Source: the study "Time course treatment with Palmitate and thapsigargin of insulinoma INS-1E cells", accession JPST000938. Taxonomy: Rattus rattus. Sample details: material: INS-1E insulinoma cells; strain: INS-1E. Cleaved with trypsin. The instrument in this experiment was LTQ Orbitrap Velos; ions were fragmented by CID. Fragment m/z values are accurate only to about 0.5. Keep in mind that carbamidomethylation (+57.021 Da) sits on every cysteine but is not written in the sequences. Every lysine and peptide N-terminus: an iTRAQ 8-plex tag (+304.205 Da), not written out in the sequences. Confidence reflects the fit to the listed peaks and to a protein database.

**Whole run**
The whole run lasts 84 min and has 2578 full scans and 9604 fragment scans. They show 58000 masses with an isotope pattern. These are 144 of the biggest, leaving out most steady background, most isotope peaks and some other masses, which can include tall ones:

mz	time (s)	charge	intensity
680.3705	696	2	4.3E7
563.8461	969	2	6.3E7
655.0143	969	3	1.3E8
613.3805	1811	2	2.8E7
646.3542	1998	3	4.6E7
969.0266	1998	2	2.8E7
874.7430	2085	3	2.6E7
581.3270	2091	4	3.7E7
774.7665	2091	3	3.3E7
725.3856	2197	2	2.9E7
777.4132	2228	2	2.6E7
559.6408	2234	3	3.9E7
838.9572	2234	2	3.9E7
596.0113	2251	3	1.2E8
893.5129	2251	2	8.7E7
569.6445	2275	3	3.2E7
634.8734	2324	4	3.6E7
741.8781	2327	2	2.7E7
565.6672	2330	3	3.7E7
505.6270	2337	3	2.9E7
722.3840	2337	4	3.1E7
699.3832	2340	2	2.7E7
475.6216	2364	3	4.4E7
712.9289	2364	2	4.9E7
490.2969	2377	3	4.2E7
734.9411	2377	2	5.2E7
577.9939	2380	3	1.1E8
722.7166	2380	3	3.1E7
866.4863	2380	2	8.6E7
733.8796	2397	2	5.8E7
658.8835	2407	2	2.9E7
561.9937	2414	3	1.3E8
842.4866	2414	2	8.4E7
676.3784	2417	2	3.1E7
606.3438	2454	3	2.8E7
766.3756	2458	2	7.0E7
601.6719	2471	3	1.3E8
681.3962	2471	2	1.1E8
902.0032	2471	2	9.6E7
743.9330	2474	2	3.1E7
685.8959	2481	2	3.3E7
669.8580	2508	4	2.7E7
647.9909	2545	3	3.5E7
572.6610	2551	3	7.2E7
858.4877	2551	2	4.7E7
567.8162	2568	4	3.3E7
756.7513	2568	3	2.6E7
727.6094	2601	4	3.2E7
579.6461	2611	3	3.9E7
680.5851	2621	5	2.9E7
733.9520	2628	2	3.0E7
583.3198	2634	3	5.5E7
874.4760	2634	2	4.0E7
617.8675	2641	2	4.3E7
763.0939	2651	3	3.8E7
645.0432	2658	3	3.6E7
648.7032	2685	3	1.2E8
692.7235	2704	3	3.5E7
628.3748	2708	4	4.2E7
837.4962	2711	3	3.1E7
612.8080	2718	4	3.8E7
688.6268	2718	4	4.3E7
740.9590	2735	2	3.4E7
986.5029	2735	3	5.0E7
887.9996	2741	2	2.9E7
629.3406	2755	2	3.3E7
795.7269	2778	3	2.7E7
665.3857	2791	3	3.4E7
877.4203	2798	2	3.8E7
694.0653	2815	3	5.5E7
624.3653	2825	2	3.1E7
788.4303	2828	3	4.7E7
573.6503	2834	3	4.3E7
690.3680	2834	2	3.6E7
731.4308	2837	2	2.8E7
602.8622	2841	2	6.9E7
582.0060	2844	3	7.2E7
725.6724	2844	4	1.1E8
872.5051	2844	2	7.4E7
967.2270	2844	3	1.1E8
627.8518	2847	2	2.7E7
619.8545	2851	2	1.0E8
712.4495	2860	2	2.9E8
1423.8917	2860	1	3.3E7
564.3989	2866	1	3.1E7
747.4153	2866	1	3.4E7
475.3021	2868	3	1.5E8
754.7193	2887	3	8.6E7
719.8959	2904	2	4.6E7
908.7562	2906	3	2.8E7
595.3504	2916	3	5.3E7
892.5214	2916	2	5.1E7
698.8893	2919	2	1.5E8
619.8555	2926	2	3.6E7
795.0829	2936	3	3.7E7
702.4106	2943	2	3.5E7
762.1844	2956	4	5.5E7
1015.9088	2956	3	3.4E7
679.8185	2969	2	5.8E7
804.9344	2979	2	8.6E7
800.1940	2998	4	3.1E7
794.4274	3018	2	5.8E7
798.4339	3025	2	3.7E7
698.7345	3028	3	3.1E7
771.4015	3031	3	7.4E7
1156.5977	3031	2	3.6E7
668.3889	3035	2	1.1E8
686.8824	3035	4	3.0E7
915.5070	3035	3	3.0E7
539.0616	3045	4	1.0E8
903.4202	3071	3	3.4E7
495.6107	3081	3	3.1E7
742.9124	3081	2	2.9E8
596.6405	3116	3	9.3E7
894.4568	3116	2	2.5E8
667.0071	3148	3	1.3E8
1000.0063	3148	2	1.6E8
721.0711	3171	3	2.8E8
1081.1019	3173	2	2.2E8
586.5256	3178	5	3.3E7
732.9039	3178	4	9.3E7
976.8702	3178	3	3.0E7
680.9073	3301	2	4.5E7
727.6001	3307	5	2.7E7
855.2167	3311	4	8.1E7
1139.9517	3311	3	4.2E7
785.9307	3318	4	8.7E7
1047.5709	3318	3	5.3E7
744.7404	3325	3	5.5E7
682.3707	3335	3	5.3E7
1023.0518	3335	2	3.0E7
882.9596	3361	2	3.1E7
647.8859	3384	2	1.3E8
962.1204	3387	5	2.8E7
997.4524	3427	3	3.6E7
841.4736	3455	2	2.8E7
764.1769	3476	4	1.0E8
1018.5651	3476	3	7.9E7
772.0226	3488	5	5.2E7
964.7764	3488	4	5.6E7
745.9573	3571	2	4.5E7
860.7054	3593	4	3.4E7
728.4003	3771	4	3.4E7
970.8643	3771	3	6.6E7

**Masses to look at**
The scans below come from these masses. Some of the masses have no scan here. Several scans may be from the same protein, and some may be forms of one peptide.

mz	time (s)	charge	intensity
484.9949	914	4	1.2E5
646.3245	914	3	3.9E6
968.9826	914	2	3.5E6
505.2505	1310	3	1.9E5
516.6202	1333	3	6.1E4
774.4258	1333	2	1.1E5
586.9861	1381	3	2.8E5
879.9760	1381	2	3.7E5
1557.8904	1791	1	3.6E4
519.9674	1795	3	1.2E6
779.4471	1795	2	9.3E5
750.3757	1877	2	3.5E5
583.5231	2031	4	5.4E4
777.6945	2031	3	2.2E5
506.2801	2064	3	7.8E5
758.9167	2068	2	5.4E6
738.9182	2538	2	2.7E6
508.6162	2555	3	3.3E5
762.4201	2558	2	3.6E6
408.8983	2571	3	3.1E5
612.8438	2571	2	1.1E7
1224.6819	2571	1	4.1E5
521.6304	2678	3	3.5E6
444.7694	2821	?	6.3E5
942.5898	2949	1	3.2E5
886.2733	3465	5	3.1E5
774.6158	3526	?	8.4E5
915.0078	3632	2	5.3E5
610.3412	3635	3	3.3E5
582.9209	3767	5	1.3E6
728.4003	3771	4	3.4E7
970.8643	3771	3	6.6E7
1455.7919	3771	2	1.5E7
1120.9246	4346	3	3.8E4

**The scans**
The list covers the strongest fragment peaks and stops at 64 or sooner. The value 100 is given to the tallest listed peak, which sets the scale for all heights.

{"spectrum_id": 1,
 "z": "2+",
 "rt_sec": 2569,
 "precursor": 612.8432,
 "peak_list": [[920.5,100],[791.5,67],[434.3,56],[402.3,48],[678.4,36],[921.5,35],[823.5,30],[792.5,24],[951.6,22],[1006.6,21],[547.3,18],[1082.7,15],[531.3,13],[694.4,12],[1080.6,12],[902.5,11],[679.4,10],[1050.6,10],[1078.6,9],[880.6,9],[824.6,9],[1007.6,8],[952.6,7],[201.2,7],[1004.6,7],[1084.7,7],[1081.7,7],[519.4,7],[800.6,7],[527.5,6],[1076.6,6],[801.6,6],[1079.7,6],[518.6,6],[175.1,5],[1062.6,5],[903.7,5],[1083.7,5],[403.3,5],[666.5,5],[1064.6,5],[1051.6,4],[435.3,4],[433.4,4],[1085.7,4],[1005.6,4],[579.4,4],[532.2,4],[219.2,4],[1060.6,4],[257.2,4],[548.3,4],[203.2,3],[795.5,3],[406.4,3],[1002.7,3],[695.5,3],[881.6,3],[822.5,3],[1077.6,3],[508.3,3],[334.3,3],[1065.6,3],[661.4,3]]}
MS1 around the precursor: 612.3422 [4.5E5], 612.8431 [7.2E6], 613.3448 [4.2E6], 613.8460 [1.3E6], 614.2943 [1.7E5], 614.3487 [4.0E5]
Assigned peaks: [(175.1, "y1"), (402.3, "y4"), (403.3, "y4+i"), (406.4, "a1"), (434.3, "b1"), (435.3, "b1+i"), (519.4, "a2"), (531.3, "y5"), (532.2, "y5+i"), (547.3, "b2"), (548.3, "b2+i"), (661.4, "y6-NH3"), (666.5, "a3"), (678.4, "y6"), (679.4, "y6+i"), (694.4, "b3"), (695.5, "b3+i"), (791.5, "y7"), (792.5, "y7+i"), (795.5, "a4"), (823.5, "b4"), (824.6, "b4+i"), (880.6, "b5"), (881.6, "b5+i"), (951.6, "b6"), (952.6, "b6+i"), (1050.6, "b7"), (1051.6, "b7+i")]
Shortlist: {"ELFEGAVR": 0.99}
Source protein: GTP-binding protein REM 2 (Rem2, Q9WTY2, Rattus norvegicus)

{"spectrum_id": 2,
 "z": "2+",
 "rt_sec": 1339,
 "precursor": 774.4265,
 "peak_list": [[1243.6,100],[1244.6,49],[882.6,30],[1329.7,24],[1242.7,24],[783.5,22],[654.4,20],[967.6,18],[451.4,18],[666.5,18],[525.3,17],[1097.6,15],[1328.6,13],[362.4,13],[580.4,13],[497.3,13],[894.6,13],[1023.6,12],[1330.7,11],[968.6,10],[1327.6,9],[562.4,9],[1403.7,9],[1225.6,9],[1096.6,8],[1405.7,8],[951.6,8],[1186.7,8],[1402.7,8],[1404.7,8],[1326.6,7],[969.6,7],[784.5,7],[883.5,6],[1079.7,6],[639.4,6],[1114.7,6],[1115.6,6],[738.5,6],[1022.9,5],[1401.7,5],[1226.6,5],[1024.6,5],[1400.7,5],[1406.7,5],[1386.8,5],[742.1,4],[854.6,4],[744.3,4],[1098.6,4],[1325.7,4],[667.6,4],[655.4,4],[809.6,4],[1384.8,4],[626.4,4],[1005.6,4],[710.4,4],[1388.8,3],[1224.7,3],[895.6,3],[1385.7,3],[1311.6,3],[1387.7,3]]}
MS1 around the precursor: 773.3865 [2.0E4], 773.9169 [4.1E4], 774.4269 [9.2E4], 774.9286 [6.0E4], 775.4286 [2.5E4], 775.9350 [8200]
Assigned peaks: [(362.4, "b1"), (451.4, "y1"), (497.3, "a2"), (525.3, "b2"), (562.4, "y2-NH3"), (626.4, "a3"), (654.4, "b3"), (655.4, "b3+i"), (666.5, "y3"), (667.6, "y3+i"), (783.5, "b4"), (784.5, "b4+i"), (854.6, "a5"), (882.6, "b5"), (883.5, "b5+i"), (894.6, "y5"), (895.6, "y5+i"), (951.6, "b6-H2O"), (969.6, "b6"), (1005.6, "y6-H2O"), (1023.6, "y6"), (1024.6, "y6+i"), (1079.7, "b7-H2O"), (1097.6, "b7"), (1098.6, "b7+i"), (1186.7, "y7")]
Shortlist: {"GYEEVSQK": 0.99}
Source protein: ubiquitinyl hydrolase 1 (Otulin, B0BMY6, Rattus norvegicus)

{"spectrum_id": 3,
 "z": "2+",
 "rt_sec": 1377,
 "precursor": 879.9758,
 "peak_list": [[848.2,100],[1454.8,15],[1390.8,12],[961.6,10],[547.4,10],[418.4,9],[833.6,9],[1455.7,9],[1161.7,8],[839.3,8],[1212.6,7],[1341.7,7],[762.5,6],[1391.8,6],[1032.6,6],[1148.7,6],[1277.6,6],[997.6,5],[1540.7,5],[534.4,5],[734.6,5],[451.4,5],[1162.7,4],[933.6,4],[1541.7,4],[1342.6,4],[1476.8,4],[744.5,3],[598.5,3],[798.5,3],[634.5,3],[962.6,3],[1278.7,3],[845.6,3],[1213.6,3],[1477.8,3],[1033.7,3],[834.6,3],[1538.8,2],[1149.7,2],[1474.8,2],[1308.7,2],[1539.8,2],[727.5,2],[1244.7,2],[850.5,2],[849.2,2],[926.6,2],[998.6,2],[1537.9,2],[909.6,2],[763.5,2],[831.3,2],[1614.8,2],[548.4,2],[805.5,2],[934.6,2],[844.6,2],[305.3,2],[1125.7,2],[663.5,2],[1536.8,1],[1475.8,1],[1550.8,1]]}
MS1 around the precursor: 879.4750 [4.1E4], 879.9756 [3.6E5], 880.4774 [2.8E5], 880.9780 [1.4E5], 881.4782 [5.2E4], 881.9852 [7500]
Assigned peaks: [(418.4, "b1"), (451.4, "y1"), (547.4, "b2"), (548.4, "b2+i"), (598.5, "y2"), (634.5, "b3"), (727.5, "y3"), (734.6, "a4"), (744.5, "b4-H2O"), (762.5, "b4"), (763.5, "b4+i"), (798.5, "y4"), (833.6, "b5"), (834.6, "b5+i"), (933.6, "a6"), (961.6, "b6"), (962.6, "b6+i"), (997.6, "y6"), (998.6, "y6+i"), (1032.6, "b7"), (1033.7, "b7+i"), (1161.7, "b8"), (1162.7, "b8+i"), (1212.6, "y8"), (1213.6, "y8+i"), (1308.7, "b9"), (1341.7, "y9"), (1342.6, "y9+i")]
Shortlist: {"IESQAQAEM[Oxidation]K": 0.99}
Source protein: Pescadillo homolog (Pes1, Q3B8N8, Rattus norvegicus)

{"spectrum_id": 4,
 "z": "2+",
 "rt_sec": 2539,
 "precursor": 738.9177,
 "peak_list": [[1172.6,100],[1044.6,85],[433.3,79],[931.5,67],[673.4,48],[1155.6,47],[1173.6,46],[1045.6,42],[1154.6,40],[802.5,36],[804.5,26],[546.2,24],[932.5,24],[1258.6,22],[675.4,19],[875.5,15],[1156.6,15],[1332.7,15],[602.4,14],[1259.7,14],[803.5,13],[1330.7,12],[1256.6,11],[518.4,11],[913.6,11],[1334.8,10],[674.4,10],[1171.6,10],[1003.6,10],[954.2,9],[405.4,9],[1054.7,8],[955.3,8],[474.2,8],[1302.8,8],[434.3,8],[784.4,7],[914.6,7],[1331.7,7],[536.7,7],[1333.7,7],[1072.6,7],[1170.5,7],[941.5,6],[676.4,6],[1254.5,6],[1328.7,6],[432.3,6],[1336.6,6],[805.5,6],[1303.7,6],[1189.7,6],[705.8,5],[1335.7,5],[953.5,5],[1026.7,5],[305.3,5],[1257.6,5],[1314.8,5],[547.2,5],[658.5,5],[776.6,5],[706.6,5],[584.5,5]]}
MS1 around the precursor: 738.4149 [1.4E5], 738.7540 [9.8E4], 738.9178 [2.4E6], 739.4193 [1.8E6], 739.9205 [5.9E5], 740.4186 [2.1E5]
Assigned peaks: [(405.4, "a1"), (433.3, "b1"), (434.3, "b1+i"), (474.2, "y4"), (518.4, "a2"), (584.5, "y5-H2O"), (602.4, "y5"), (658.5, "b3-NH3"), (673.4, "y6"), (674.4, "y6+i"), (675.4, "b3"), (676.4, "b3+i"), (776.6, "a4"), (784.4, "y7-H2O"), (802.5, "y7"), (803.5, "y7+i"), (804.5, "b4"), (805.5, "b4+i"), (875.5, "b5"), (913.6, "y8-H2O"), (931.5, "y8"), (932.5, "y8+i"), (1003.6, "b6"), (1026.7, "y9-H2O"), (1044.6, "y9"), (1045.6, "y9+i"), (1072.6, "b7-H2O"), (1171.6, "b8-H2O"), (1172.6, "b8-NH3"), (1173.6, "b8-NH3+i"), (1189.7, "b8"), (1302.8, "b9"), (1303.7, "b9+i")]
Shortlist: {"QIEEAQSVLR": 0.99}
Source protein: Solute carrier family 22 member 17 (Slc22a17, Q9P290, Rattus norvegicus)

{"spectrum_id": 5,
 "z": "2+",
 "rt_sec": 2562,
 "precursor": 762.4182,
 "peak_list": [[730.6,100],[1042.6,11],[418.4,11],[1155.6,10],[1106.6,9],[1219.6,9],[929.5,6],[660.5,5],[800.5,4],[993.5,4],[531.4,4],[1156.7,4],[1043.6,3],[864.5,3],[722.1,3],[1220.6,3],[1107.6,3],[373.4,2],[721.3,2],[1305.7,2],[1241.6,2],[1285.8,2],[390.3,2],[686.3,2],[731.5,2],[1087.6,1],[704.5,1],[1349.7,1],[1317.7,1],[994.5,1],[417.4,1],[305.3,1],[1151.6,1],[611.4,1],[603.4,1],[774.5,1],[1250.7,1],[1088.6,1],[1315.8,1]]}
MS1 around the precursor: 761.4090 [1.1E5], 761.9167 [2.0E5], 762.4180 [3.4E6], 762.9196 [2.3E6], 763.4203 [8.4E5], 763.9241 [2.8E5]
Assigned peaks: [(373.4, "y3"), (390.3, "a1"), (418.4, "b1"), (531.4, "b2"), (660.5, "b3"), (774.5, "b4"), (864.5, "y7"), (993.5, "y8"), (994.5, "y8+i"), (1106.6, "y9"), (1107.6, "y9+i"), (1151.6, "b7"), (1250.7, "b8"), (1349.7, "b9")]
Shortlist: {"LLENM[Oxidation]TEVVR": 0.99}
Source protein: Pyridoxal-dependent decarboxylase domain-containing protein 1 (Pdxdc1, A0A1W2Q6L1, Rattus norvegicus)

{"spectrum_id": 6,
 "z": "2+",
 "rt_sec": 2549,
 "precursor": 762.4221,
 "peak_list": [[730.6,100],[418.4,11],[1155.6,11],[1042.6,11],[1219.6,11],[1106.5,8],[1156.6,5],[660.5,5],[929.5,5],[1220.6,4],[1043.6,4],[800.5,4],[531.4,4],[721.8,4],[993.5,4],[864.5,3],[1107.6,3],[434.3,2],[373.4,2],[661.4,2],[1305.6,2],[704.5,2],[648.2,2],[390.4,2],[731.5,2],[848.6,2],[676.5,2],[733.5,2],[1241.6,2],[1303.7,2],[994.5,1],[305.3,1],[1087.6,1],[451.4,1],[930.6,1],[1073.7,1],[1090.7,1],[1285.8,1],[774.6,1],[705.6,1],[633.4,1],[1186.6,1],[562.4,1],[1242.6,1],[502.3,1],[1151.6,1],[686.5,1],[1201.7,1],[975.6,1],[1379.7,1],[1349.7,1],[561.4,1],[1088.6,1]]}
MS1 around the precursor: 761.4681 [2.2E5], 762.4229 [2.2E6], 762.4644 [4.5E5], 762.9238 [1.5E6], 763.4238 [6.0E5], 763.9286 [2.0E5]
The same precursor as scan 5 and at about the same time. Shared peaks include that scan's b1, b2, b3, b7, y3, y7, y8 and y9.
Assigned peaks: [(373.4, "y3"), (418.4, "b1"), (502.3, "y4"), (531.4, "b2"), (660.5, "b3"), (661.4, "b3+i"), (864.5, "y7"), (993.5, "y8"), (994.5, "y8+i"), (1106.5, "y9"), (1107.6, "y9+i"), (1151.6, "b7")]
Shortlist: {"LLENM[Oxidation]TEVVR": 0.90}
Source protein: Pyridoxal-dependent decarboxylase domain-containing protein 1 (Pdxdc1, A0A1W2Q6L1, Rattus norvegicus)

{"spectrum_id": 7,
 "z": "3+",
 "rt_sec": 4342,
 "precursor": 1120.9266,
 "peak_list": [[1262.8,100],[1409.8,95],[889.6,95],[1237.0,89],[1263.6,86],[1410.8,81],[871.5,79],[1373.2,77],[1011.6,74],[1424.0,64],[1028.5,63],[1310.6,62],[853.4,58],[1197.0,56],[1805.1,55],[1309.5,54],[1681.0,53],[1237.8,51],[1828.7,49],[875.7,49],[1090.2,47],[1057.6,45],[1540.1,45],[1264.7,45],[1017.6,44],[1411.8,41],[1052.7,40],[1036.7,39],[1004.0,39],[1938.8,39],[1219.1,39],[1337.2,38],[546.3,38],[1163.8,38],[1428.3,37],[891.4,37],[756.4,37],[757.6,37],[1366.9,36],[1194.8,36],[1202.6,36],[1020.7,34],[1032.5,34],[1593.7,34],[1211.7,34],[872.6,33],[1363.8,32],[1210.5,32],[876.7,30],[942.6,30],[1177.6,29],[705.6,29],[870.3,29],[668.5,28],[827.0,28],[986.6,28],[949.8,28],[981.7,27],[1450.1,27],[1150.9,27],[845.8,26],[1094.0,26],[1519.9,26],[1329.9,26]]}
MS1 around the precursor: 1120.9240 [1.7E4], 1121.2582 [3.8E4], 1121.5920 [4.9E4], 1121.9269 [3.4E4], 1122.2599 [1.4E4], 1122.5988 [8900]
Assigned peaks: [(705.6, "b11(2+) or y6"), (871.5, "y15(2+)"), (875.7, "b6"), (876.7, "b6+i"), (889.6, "y8"), (986.6, "b16-H2O(2+)"), (1017.6, "y9"), (1163.8, "y21(2+) or b9"), (1237.0, "b20(2+)"), (1262.8, "b10"), (1409.8, "b11"), (1410.8, "b11+i"), (1450.1, "y26(2+)")]
Shortlist: {"ASLAVECGAVFPLLEQLLQQPSSPSCVR": 0.80}
Source protein: Importin-13 (Ipo13, Q9JM04, Rattus norvegicus), if the peptide is right

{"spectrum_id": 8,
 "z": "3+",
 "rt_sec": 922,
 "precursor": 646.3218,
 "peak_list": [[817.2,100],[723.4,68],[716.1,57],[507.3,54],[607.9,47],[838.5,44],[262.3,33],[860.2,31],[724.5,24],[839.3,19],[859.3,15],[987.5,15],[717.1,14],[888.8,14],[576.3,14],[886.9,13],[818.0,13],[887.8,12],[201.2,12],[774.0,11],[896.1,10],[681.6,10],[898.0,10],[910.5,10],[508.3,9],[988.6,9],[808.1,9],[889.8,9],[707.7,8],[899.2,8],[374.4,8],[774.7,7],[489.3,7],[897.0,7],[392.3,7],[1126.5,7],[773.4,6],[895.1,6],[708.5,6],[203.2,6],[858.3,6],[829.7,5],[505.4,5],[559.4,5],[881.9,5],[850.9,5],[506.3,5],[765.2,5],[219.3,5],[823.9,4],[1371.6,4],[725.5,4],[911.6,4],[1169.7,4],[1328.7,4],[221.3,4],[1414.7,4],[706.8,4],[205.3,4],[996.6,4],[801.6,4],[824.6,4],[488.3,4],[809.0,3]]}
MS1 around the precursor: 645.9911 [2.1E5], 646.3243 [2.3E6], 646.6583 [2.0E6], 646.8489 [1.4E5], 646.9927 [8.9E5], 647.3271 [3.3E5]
Assigned peaks: [(262.3, "y2"), (392.3, "b1"), (488.3, "y4-NH3"), (489.3, "b2-H2O"), (505.4, "y4"), (507.3, "b2"), (508.3, "b2+i"), (576.3, "y5"), (607.9, "b5(2+)"), (681.6, "b6(2+)"), (716.1, "y9(2+)"), (723.4, "y6"), (724.5, "y6+i"), (773.4, "y10(2+)"), (838.5, "y7 or b9(2+)"), (881.9, "b10(2+)")]
Shortlist: {"SDCKDFANESR": 0.99}
Source protein: Heat shock protein 75 kDa, mitochondrial (Trap1, Q5XHZ0, Rattus norvegicus)

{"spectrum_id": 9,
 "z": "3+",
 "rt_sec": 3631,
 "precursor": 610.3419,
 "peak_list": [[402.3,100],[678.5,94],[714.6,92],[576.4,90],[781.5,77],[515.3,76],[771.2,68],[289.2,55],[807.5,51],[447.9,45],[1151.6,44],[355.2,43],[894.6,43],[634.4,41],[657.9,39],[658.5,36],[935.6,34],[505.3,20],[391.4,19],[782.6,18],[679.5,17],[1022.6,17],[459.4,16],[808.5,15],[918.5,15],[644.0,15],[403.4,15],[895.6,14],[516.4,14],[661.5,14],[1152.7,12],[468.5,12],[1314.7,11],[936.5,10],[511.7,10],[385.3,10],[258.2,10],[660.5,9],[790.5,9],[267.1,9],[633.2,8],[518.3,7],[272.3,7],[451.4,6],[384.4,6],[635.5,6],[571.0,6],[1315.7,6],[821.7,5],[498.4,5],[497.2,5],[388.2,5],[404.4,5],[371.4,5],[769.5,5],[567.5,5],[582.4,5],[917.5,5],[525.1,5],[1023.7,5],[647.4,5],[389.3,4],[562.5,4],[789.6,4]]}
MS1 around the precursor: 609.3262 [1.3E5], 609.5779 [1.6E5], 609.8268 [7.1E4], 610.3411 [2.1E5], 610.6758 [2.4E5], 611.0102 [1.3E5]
Assigned peaks: [(258.2, "y4(2+)"), (272.3, "y2-NH3"), (289.2, "y2"), (385.3, "y3-NH3"), (391.4, "b4(2+)"), (402.3, "y3"), (403.4, "y3+i"), (447.9, "b5(2+)"), (459.4, "y7-H2O(2+)"), (468.5, "y7(2+)"), (498.4, "y4-NH3"), (505.3, "b2"), (511.7, "b6(2+)"), (515.3, "y4"), (516.4, "y4+i"), (525.1, "y8(2+)"), (567.5, "b7-H2O(2+)"), (576.4, "b7(2+)"), (634.4, "b3"), (635.5, "b3+i"), (657.9, "b8(2+)"), (660.5, "y5-H2O"), (661.5, "y5-NH3"), (678.5, "y5"), (679.5, "y5+i"), (714.6, "b9(2+)"), (771.2, "b10(2+)"), (781.5, "b4"), (782.6, "b4+i"), (789.6, "y6-H2O"), (790.5, "y6-NH3"), (807.5, "y6"), (808.5, "y6+i"), (894.6, "b5"), (895.6, "b5+i"), (917.5, "y7-H2O"), (918.5, "y7-NH3"), (935.6, "y7"), (936.5, "y7+i"), (1022.6, "b6"), (1023.7, "b6+i"), (1151.6, "b7"), (1152.7, "b7+i"), (1314.7, "b8"), (1315.7, "b8+i")]
Shortlist: {"TVEFLQEYIINR": 0.99}
Source protein: A-kinase anchor protein 8 (Akap8, Q63014, Rattus norvegicus)

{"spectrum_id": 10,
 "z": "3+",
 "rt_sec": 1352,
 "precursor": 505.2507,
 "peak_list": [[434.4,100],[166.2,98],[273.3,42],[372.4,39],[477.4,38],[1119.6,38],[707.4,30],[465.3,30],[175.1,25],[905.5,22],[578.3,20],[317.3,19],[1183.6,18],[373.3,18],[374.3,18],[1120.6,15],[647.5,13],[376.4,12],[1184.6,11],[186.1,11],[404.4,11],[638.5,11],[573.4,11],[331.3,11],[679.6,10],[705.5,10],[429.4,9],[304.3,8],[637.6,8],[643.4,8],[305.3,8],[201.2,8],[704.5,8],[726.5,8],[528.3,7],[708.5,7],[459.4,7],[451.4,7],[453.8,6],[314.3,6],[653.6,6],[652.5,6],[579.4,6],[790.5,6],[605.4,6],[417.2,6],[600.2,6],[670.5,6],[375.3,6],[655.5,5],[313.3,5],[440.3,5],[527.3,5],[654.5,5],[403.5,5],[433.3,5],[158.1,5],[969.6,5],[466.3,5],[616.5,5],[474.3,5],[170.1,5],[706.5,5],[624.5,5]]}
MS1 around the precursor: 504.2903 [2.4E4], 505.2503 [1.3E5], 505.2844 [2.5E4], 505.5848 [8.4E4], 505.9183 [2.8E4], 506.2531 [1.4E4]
Assigned peaks: [(158.1, "y1-NH3"), (166.2, "y2(2+)"), (175.1, "y1"), (273.3, "y4(2+)"), (313.3, "y2-H2O"), (314.3, "y2-NH3"), (331.3, "y2"), (404.4, "y6(2+)"), (465.3, "b1"), (466.3, "b1+i"), (528.3, "y4-NH3"), (578.3, "b2"), (579.4, "b2+i"), (643.4, "y5-NH3"), (670.5, "b8(2+)"), (707.4, "b3"), (708.5, "b3+i"), (969.6, "b5"), (1183.6, "b7"), (1184.6, "b7+i")]
Shortlist: {"CLEM[Oxidation]DVDRR": 0.99}
Source protein: Serine/threonine-protein kinase PAK 3 (Pak3, Q62829, Rattus norvegicus)

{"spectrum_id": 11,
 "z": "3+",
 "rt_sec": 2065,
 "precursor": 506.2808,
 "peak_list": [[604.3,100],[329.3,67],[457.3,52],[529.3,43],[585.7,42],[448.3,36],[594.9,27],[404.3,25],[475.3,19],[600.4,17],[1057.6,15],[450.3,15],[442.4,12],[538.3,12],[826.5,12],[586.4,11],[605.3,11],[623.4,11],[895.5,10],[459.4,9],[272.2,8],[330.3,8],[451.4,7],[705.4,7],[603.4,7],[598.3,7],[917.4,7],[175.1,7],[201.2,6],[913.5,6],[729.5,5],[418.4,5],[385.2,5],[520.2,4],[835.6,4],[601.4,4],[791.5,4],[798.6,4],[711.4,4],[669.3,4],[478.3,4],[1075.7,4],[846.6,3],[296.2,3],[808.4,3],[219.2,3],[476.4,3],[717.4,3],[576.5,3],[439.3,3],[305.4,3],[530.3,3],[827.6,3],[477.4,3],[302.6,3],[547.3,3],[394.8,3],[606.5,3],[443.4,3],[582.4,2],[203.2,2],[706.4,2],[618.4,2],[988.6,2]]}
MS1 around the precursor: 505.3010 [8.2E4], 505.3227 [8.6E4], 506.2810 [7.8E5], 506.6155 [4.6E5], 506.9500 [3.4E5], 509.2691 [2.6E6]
Assigned peaks: [(175.1, "y1"), (272.2, "y2"), (329.3, "y3"), (404.3, "b1"), (442.4, "y4"), (443.4, "y4+i"), (450.3, "b6-H2O(2+)"), (457.3, "y9(2+) or b2-H2O"), (459.4, "b6(2+)"), (475.3, "b2"), (476.4, "b2+i"), (529.3, "y5"), (530.3, "y5+i"), (538.3, "b8(2+)"), (585.7, "b9-H2O(2+)"), (586.4, "b3-H2O"), (594.9, "b9(2+)"), (600.4, "y6"), (601.4, "y6+i"), (604.3, "b3"), (605.3, "b3+i"), (623.4, "b10(2+)"), (711.4, "y7-H2O"), (729.5, "y7"), (895.5, "y9-H2O"), (913.5, "y9"), (917.4, "b6"), (988.6, "b7"), (1057.6, "b8-H2O"), (1075.7, "b8")]
Shortlist: {"VAEPSEASLGPR": 0.99}
Source protein: Thioredoxin domain-containing protein 15 (Txndc15, Q5BJT4, Rattus norvegicus)

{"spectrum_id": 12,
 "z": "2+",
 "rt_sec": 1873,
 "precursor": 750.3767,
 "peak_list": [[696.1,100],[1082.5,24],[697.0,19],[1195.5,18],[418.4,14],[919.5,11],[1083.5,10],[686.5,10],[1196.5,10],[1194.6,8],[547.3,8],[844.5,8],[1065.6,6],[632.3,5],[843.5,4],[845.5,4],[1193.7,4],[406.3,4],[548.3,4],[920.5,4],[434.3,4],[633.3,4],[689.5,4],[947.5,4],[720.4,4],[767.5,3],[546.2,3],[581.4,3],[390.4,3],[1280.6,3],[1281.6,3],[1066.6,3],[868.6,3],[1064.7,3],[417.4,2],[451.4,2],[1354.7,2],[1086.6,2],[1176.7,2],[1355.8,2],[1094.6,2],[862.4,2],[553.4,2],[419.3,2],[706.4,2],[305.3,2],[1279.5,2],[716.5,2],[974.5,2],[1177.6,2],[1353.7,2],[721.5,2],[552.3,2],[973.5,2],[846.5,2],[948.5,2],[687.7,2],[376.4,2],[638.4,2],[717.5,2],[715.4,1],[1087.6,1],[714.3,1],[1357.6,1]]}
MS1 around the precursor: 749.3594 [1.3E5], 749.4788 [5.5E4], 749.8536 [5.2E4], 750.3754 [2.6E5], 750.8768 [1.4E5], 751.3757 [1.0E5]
Assigned peaks: [(390.4, "a1"), (406.3, "y3"), (418.4, "b1"), (419.3, "b1+i"), (581.4, "b2"), (632.3, "y5"), (767.5, "b4"), (844.5, "y7-H2O"), (845.5, "y7-H2O+i"), (868.6, "b5"), (919.5, "y8"), (920.5, "y8+i"), (1082.5, "y9"), (1083.5, "y9+i"), (1094.6, "b7")]
Shortlist: {"IYGETPEACR": 0.99}
Source protein: FMR1 autosomal homolog 2 (Fxr2, A0A8J8YNR6, Rattus norvegicus)

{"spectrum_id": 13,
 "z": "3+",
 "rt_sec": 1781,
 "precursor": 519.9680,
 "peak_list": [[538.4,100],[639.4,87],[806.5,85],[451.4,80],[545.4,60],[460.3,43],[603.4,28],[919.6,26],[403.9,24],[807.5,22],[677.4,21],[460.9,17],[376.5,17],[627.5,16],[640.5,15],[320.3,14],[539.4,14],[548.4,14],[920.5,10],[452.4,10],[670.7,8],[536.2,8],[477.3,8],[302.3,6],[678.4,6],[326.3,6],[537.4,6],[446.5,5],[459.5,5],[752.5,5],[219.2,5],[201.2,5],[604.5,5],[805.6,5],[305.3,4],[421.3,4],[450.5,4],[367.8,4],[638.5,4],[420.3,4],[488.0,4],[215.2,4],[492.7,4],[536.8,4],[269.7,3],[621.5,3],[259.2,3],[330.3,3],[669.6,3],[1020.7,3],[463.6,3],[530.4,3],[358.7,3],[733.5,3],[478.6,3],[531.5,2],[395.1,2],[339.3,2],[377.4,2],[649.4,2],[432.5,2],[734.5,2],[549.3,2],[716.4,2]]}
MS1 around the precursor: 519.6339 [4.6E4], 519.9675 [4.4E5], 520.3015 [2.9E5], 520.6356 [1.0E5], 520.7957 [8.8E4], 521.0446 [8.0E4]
Assigned peaks: [(269.7, "y2(2+)"), (320.3, "y3(2+)"), (339.3, "b4(2+)"), (403.9, "b5(2+)"), (451.4, "y1"), (452.4, "y1+i"), (460.3, "b6(2+)"), (477.3, "b2"), (530.4, "b3-H2O"), (538.4, "y2"), (539.4, "y2+i"), (545.4, "b8-H2O(2+)"), (548.4, "b3"), (549.3, "b3+i"), (621.5, "y3-H2O"), (639.4, "y3"), (640.5, "y3+i"), (677.4, "b4"), (678.4, "b4+i"), (752.5, "y4"), (806.5, "b5"), (807.5, "b5+i"), (919.6, "b6"), (920.5, "b6+i"), (1020.7, "b7")]
Shortlist: {"ATAEEITSK": 0.99}
Source protein: 2,4-dienoyl-CoA reductase [(3E)-enoyl-CoA-producing], mitochondrial (Decr1, Q64591, Rattus norvegicus)

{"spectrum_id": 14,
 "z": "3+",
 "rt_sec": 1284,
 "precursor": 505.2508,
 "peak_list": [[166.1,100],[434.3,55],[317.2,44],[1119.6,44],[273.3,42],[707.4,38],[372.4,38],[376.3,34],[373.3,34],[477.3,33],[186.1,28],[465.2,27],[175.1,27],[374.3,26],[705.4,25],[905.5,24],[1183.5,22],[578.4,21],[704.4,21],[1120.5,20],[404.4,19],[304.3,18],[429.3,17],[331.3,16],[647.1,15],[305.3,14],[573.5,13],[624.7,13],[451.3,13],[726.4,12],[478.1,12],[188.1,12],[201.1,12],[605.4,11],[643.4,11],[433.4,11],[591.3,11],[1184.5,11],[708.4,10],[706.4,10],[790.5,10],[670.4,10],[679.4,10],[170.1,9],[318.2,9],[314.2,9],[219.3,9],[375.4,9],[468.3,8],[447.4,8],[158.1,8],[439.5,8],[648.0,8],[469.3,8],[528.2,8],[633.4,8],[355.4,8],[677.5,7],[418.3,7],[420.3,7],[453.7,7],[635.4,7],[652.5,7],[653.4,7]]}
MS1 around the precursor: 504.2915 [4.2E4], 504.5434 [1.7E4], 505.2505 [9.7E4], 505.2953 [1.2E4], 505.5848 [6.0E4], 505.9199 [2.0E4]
Same precursor as scan 10. The peaks in common include scan 10's b3, b7, b8(2+), y1, y2, y2(2+), y4(2+) and y6(2+).
Assigned peaks: [(158.1, "y1-NH3"), (166.1, "y2(2+)"), (175.1, "y1"), (273.3, "y4(2+)"), (314.2, "y2-NH3"), (331.3, "y2"), (404.4, "y6(2+)"), (429.3, "y3-NH3"), (465.2, "b1"), (528.2, "y4-NH3"), (578.4, "b2"), (670.4, "b8(2+)"), (679.4, "a3"), (707.4, "b3"), (708.4, "b3+i"), (1183.5, "b7"), (1184.5, "b7+i")]
Shortlist: {"CLEM[Oxidation]DVDRR": 0.99}
Source protein: Serine/threonine-protein kinase PAK 3 (Pak3, Q62829, Rattus norvegicus)

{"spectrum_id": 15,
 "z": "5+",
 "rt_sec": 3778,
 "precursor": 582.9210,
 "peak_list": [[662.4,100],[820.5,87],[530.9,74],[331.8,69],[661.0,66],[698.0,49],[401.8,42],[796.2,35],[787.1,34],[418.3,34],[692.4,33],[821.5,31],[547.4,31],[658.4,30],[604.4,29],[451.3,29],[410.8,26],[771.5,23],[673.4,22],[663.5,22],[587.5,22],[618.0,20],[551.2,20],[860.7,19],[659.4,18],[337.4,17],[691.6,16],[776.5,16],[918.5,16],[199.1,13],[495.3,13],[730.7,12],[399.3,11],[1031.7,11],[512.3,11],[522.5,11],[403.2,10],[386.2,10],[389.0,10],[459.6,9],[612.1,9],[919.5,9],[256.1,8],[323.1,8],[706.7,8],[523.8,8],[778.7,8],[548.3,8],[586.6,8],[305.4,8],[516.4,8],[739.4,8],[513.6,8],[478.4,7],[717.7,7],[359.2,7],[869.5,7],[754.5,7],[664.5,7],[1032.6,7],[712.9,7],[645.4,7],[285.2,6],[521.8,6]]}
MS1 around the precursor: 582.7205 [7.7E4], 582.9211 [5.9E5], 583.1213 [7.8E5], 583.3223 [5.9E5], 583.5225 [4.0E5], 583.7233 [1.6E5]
Assigned peaks: [(331.8, "y3(2+)"), (389.0, "y4(2+)"), (418.3, "b1"), (451.3, "y1"), (530.9, "y7(2+)"), (547.4, "b2"), (604.4, "b3"), (645.4, "y3-NH3"), (661.0, "y9(2+)"), (662.4, "y3"), (663.5, "y3+i"), (673.4, "b4-H2O or b10-H2O(2+)"), (717.7, "y10(2+)"), (739.4, "b11(2+)"), (776.5, "y4"), (787.1, "b12-H2O(2+)"), (796.2, "b12(2+)"), (820.5, "b5"), (821.5, "b5+i"), (860.7, "b13-H2O(2+)"), (869.5, "b13(2+)")]
Shortlist: {"IEGSEPTTPFNLFIGNLNPNK": 0.99}
Source protein: Nucleolin (Ncl, P13383, Rattus norvegicus)

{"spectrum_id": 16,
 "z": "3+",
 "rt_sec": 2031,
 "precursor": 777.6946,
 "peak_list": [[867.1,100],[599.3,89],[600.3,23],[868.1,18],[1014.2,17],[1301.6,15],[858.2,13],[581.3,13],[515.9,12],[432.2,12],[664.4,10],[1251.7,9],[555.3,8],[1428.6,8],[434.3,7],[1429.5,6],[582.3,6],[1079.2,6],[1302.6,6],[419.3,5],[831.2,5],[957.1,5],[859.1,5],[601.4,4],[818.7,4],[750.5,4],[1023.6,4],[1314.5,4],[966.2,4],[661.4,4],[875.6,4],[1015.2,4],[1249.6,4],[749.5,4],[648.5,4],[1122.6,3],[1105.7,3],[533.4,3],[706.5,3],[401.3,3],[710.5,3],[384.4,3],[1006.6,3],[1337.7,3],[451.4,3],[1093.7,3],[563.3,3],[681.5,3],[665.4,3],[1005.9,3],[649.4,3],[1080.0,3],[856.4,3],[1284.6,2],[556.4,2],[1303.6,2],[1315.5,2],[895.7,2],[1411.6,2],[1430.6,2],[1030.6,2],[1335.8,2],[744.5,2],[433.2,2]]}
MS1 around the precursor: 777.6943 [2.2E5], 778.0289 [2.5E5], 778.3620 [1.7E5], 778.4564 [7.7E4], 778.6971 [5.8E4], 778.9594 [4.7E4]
Assigned peaks: [(401.3, "y3"), (419.3, "b1"), (515.9, "y8(2+)"), (563.3, "b3"), (581.3, "y5-H2O"), (599.3, "y5"), (600.3, "y5+i"), (710.5, "b4"), (750.5, "b5-NH3"), (858.2, "b13-H2O(2+) or b13-NH3(2+)"), (867.1, "b13(2+)"), (966.2, "b15(2+)"), (1014.2, "b16(2+)"), (1030.6, "y8"), (1301.6, "b10"), (1302.6, "b10+i")]
Shortlist: {"NGSFGGTFNDCRDPTPER": 0.90}
Source protein: A-kinase anchor protein 8 (Akap8, Q63014, Rattus norvegicus)

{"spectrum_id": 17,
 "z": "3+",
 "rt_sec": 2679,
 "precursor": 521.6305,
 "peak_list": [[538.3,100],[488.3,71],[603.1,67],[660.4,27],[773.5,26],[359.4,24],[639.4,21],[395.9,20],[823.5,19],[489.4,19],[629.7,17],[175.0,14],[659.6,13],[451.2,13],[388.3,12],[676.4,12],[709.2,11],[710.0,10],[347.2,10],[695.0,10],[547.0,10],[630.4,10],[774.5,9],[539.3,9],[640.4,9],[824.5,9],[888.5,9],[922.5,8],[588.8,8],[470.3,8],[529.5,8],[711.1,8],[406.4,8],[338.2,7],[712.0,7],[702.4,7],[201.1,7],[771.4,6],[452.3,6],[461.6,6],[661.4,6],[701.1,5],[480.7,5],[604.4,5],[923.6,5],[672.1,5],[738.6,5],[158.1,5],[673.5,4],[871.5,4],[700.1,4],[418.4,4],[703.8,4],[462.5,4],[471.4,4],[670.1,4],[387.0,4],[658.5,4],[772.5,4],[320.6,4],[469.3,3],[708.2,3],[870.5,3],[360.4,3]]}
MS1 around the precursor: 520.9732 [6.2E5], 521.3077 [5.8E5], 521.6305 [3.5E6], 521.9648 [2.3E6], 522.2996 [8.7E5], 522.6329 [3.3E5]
Assigned peaks: [(158.1, "y1-NH3"), (175.0, "y1"), (338.2, "b3(2+)"), (359.4, "y3"), (360.4, "y3+i"), (395.9, "b4(2+)"), (406.4, "b1"), (470.3, "y4-H2O"), (488.3, "y4"), (489.4, "y4+i"), (538.3, "b7(2+)"), (603.1, "b8(2+)"), (658.5, "b3-NH3"), (659.6, "b9(2+)"), (660.4, "y6"), (661.4, "y6+i"), (695.0, "b10(2+)"), (773.5, "y7"), (774.5, "y7+i"), (888.5, "y8")]
Shortlist: {"TLRDLGDELAR": 0.99}
Source protein: Misato mitochondrial distribution and morphology regulator 1 (Msto1, A0A8I6AIT8, Rattus norvegicus)

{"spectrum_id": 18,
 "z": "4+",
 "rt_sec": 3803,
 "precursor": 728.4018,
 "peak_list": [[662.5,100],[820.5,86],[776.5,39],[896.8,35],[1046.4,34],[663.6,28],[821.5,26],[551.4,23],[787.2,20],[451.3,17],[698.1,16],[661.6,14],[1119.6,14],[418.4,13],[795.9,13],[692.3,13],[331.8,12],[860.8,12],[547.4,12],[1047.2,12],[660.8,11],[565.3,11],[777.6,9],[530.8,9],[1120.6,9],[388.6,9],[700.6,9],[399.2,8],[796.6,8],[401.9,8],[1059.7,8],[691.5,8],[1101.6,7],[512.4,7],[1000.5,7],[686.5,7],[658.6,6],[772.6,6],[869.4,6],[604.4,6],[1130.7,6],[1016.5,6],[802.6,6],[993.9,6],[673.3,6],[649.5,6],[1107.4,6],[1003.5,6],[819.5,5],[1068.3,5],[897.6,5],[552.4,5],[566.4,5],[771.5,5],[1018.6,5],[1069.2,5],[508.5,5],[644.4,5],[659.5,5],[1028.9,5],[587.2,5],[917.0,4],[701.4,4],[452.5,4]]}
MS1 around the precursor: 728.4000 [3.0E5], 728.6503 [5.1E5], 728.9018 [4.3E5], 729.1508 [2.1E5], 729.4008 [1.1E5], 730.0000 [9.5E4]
Same neutral mass as scan 15, in a different charge state and at about the same time. Recurring here: that scan's b3, b5, b12(2+), y1, y3, y3(2+), y4 and y7(2+).
Assigned peaks: [(331.8, "y3(2+)"), (418.4, "b1"), (451.3, "y1"), (530.8, "y7(2+)"), (547.4, "b2"), (565.3, "y2"), (566.4, "y2+i"), (604.4, "b3"), (644.4, "y3-H2O"), (662.5, "y3"), (663.6, "y3+i"), (691.5, "b4"), (776.5, "y4"), (777.6, "y4+i"), (787.2, "b12-H2O(2+)"), (795.9, "b12(2+)"), (802.6, "b5-H2O"), (820.5, "b5"), (821.5, "b5+i"), (896.8, "y13(2+)"), (1000.5, "b7-H2O"), (1018.6, "b7"), (1046.4, "y16(2+)"), (1119.6, "b8"), (1120.6, "b8+i")]
Shortlist: {"IEGSEPTTPFNLFIGNLNPNK": 0.99}
Source protein: Nucleolin (Ncl, P13383, Rattus norvegicus)

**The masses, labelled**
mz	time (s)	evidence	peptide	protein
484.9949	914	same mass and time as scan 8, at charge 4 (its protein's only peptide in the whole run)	SDCKDFANESR	Trap1 (rests on one peptide)
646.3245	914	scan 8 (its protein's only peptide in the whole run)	SDCKDFANESR	Trap1 (rests on one peptide)
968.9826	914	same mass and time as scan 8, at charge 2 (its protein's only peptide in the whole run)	SDCKDFANESR	Trap1 (rests on one peptide)
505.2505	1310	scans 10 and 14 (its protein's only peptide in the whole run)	CLEM[Oxidation]DVDRR	Pak3 (rests on one peptide)
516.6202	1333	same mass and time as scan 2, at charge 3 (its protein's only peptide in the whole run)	GYEEVSQK	Otulin (rests on one peptide)
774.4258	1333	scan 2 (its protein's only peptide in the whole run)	GYEEVSQK	Otulin (rests on one peptide)
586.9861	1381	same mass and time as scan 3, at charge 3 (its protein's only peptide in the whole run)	IESQAQAEM[Oxidation]K	Pes1 (rests on one peptide)
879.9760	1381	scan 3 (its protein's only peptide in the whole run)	IESQAQAEM[Oxidation]K	Pes1 (rests on one peptide)
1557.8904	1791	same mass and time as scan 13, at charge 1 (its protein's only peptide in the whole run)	ATAEEITSK	Decr1 (rests on one peptide)
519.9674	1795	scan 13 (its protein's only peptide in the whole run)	ATAEEITSK	Decr1 (rests on one peptide)
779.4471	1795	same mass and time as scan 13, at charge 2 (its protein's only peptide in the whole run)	ATAEEITSK	Decr1 (rests on one peptide)
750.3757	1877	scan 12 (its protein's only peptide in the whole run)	IYGETPEACR	Fxr2 (rests on one peptide)
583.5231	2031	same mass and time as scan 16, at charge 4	NGSFGGTFNDCRDPTPER	Akap8
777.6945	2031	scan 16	NGSFGGTFNDCRDPTPER	Akap8
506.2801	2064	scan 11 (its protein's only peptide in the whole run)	VAEPSEASLGPR	Txndc15 (rests on one peptide)
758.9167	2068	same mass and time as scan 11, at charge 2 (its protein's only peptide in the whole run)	VAEPSEASLGPR	Txndc15 (rests on one peptide)
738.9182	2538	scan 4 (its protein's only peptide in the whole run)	QIEEAQSVLR	Slc22a17 (rests on one peptide)
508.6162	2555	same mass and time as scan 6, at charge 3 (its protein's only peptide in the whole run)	LLENM[Oxidation]TEVVR	Pdxdc1 (rests on one peptide)
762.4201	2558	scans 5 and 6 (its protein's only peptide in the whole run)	LLENM[Oxidation]TEVVR	Pdxdc1 (rests on one peptide)
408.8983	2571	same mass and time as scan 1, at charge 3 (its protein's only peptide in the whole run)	ELFEGAVR	Rem2 (rests on one peptide)
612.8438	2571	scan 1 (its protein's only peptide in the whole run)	ELFEGAVR	Rem2 (rests on one peptide)
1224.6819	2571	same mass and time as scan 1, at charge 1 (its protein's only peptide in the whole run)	ELFEGAVR	Rem2 (rests on one peptide)
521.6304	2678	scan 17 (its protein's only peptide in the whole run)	TLRDLGDELAR	Msto1 (rests on one peptide)
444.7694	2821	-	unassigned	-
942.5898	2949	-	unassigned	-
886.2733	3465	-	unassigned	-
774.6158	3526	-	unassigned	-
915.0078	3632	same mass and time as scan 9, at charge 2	TVEFLQEYIINR	Akap8
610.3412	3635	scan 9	TVEFLQEYIINR	Akap8
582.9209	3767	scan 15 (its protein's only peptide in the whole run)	IEGSEPTTPFNLFIGNLNPNK	Ncl (rests on one peptide)
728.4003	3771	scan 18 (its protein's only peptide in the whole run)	IEGSEPTTPFNLFIGNLNPNK	Ncl (rests on one peptide)
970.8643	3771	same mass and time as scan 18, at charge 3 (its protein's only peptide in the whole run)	IEGSEPTTPFNLFIGNLNPNK	Ncl (rests on one peptide)
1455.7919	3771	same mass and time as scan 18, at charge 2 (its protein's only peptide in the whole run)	IEGSEPTTPFNLFIGNLNPNK	Ncl (rests on one peptide)
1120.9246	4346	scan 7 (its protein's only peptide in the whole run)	ASLAVECGAVFPLLEQLLQQPSSPSCVR (uncertain)	Ipo13, if the peptide is right (rests on one peptide)

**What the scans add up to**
- Scans 9 and 16: 2 peptides of A-kinase anchor protein 8 (Akap8, Q63014, Rattus norvegicus). These scans cover residues 163-180 and 427-438 of its 687 residues.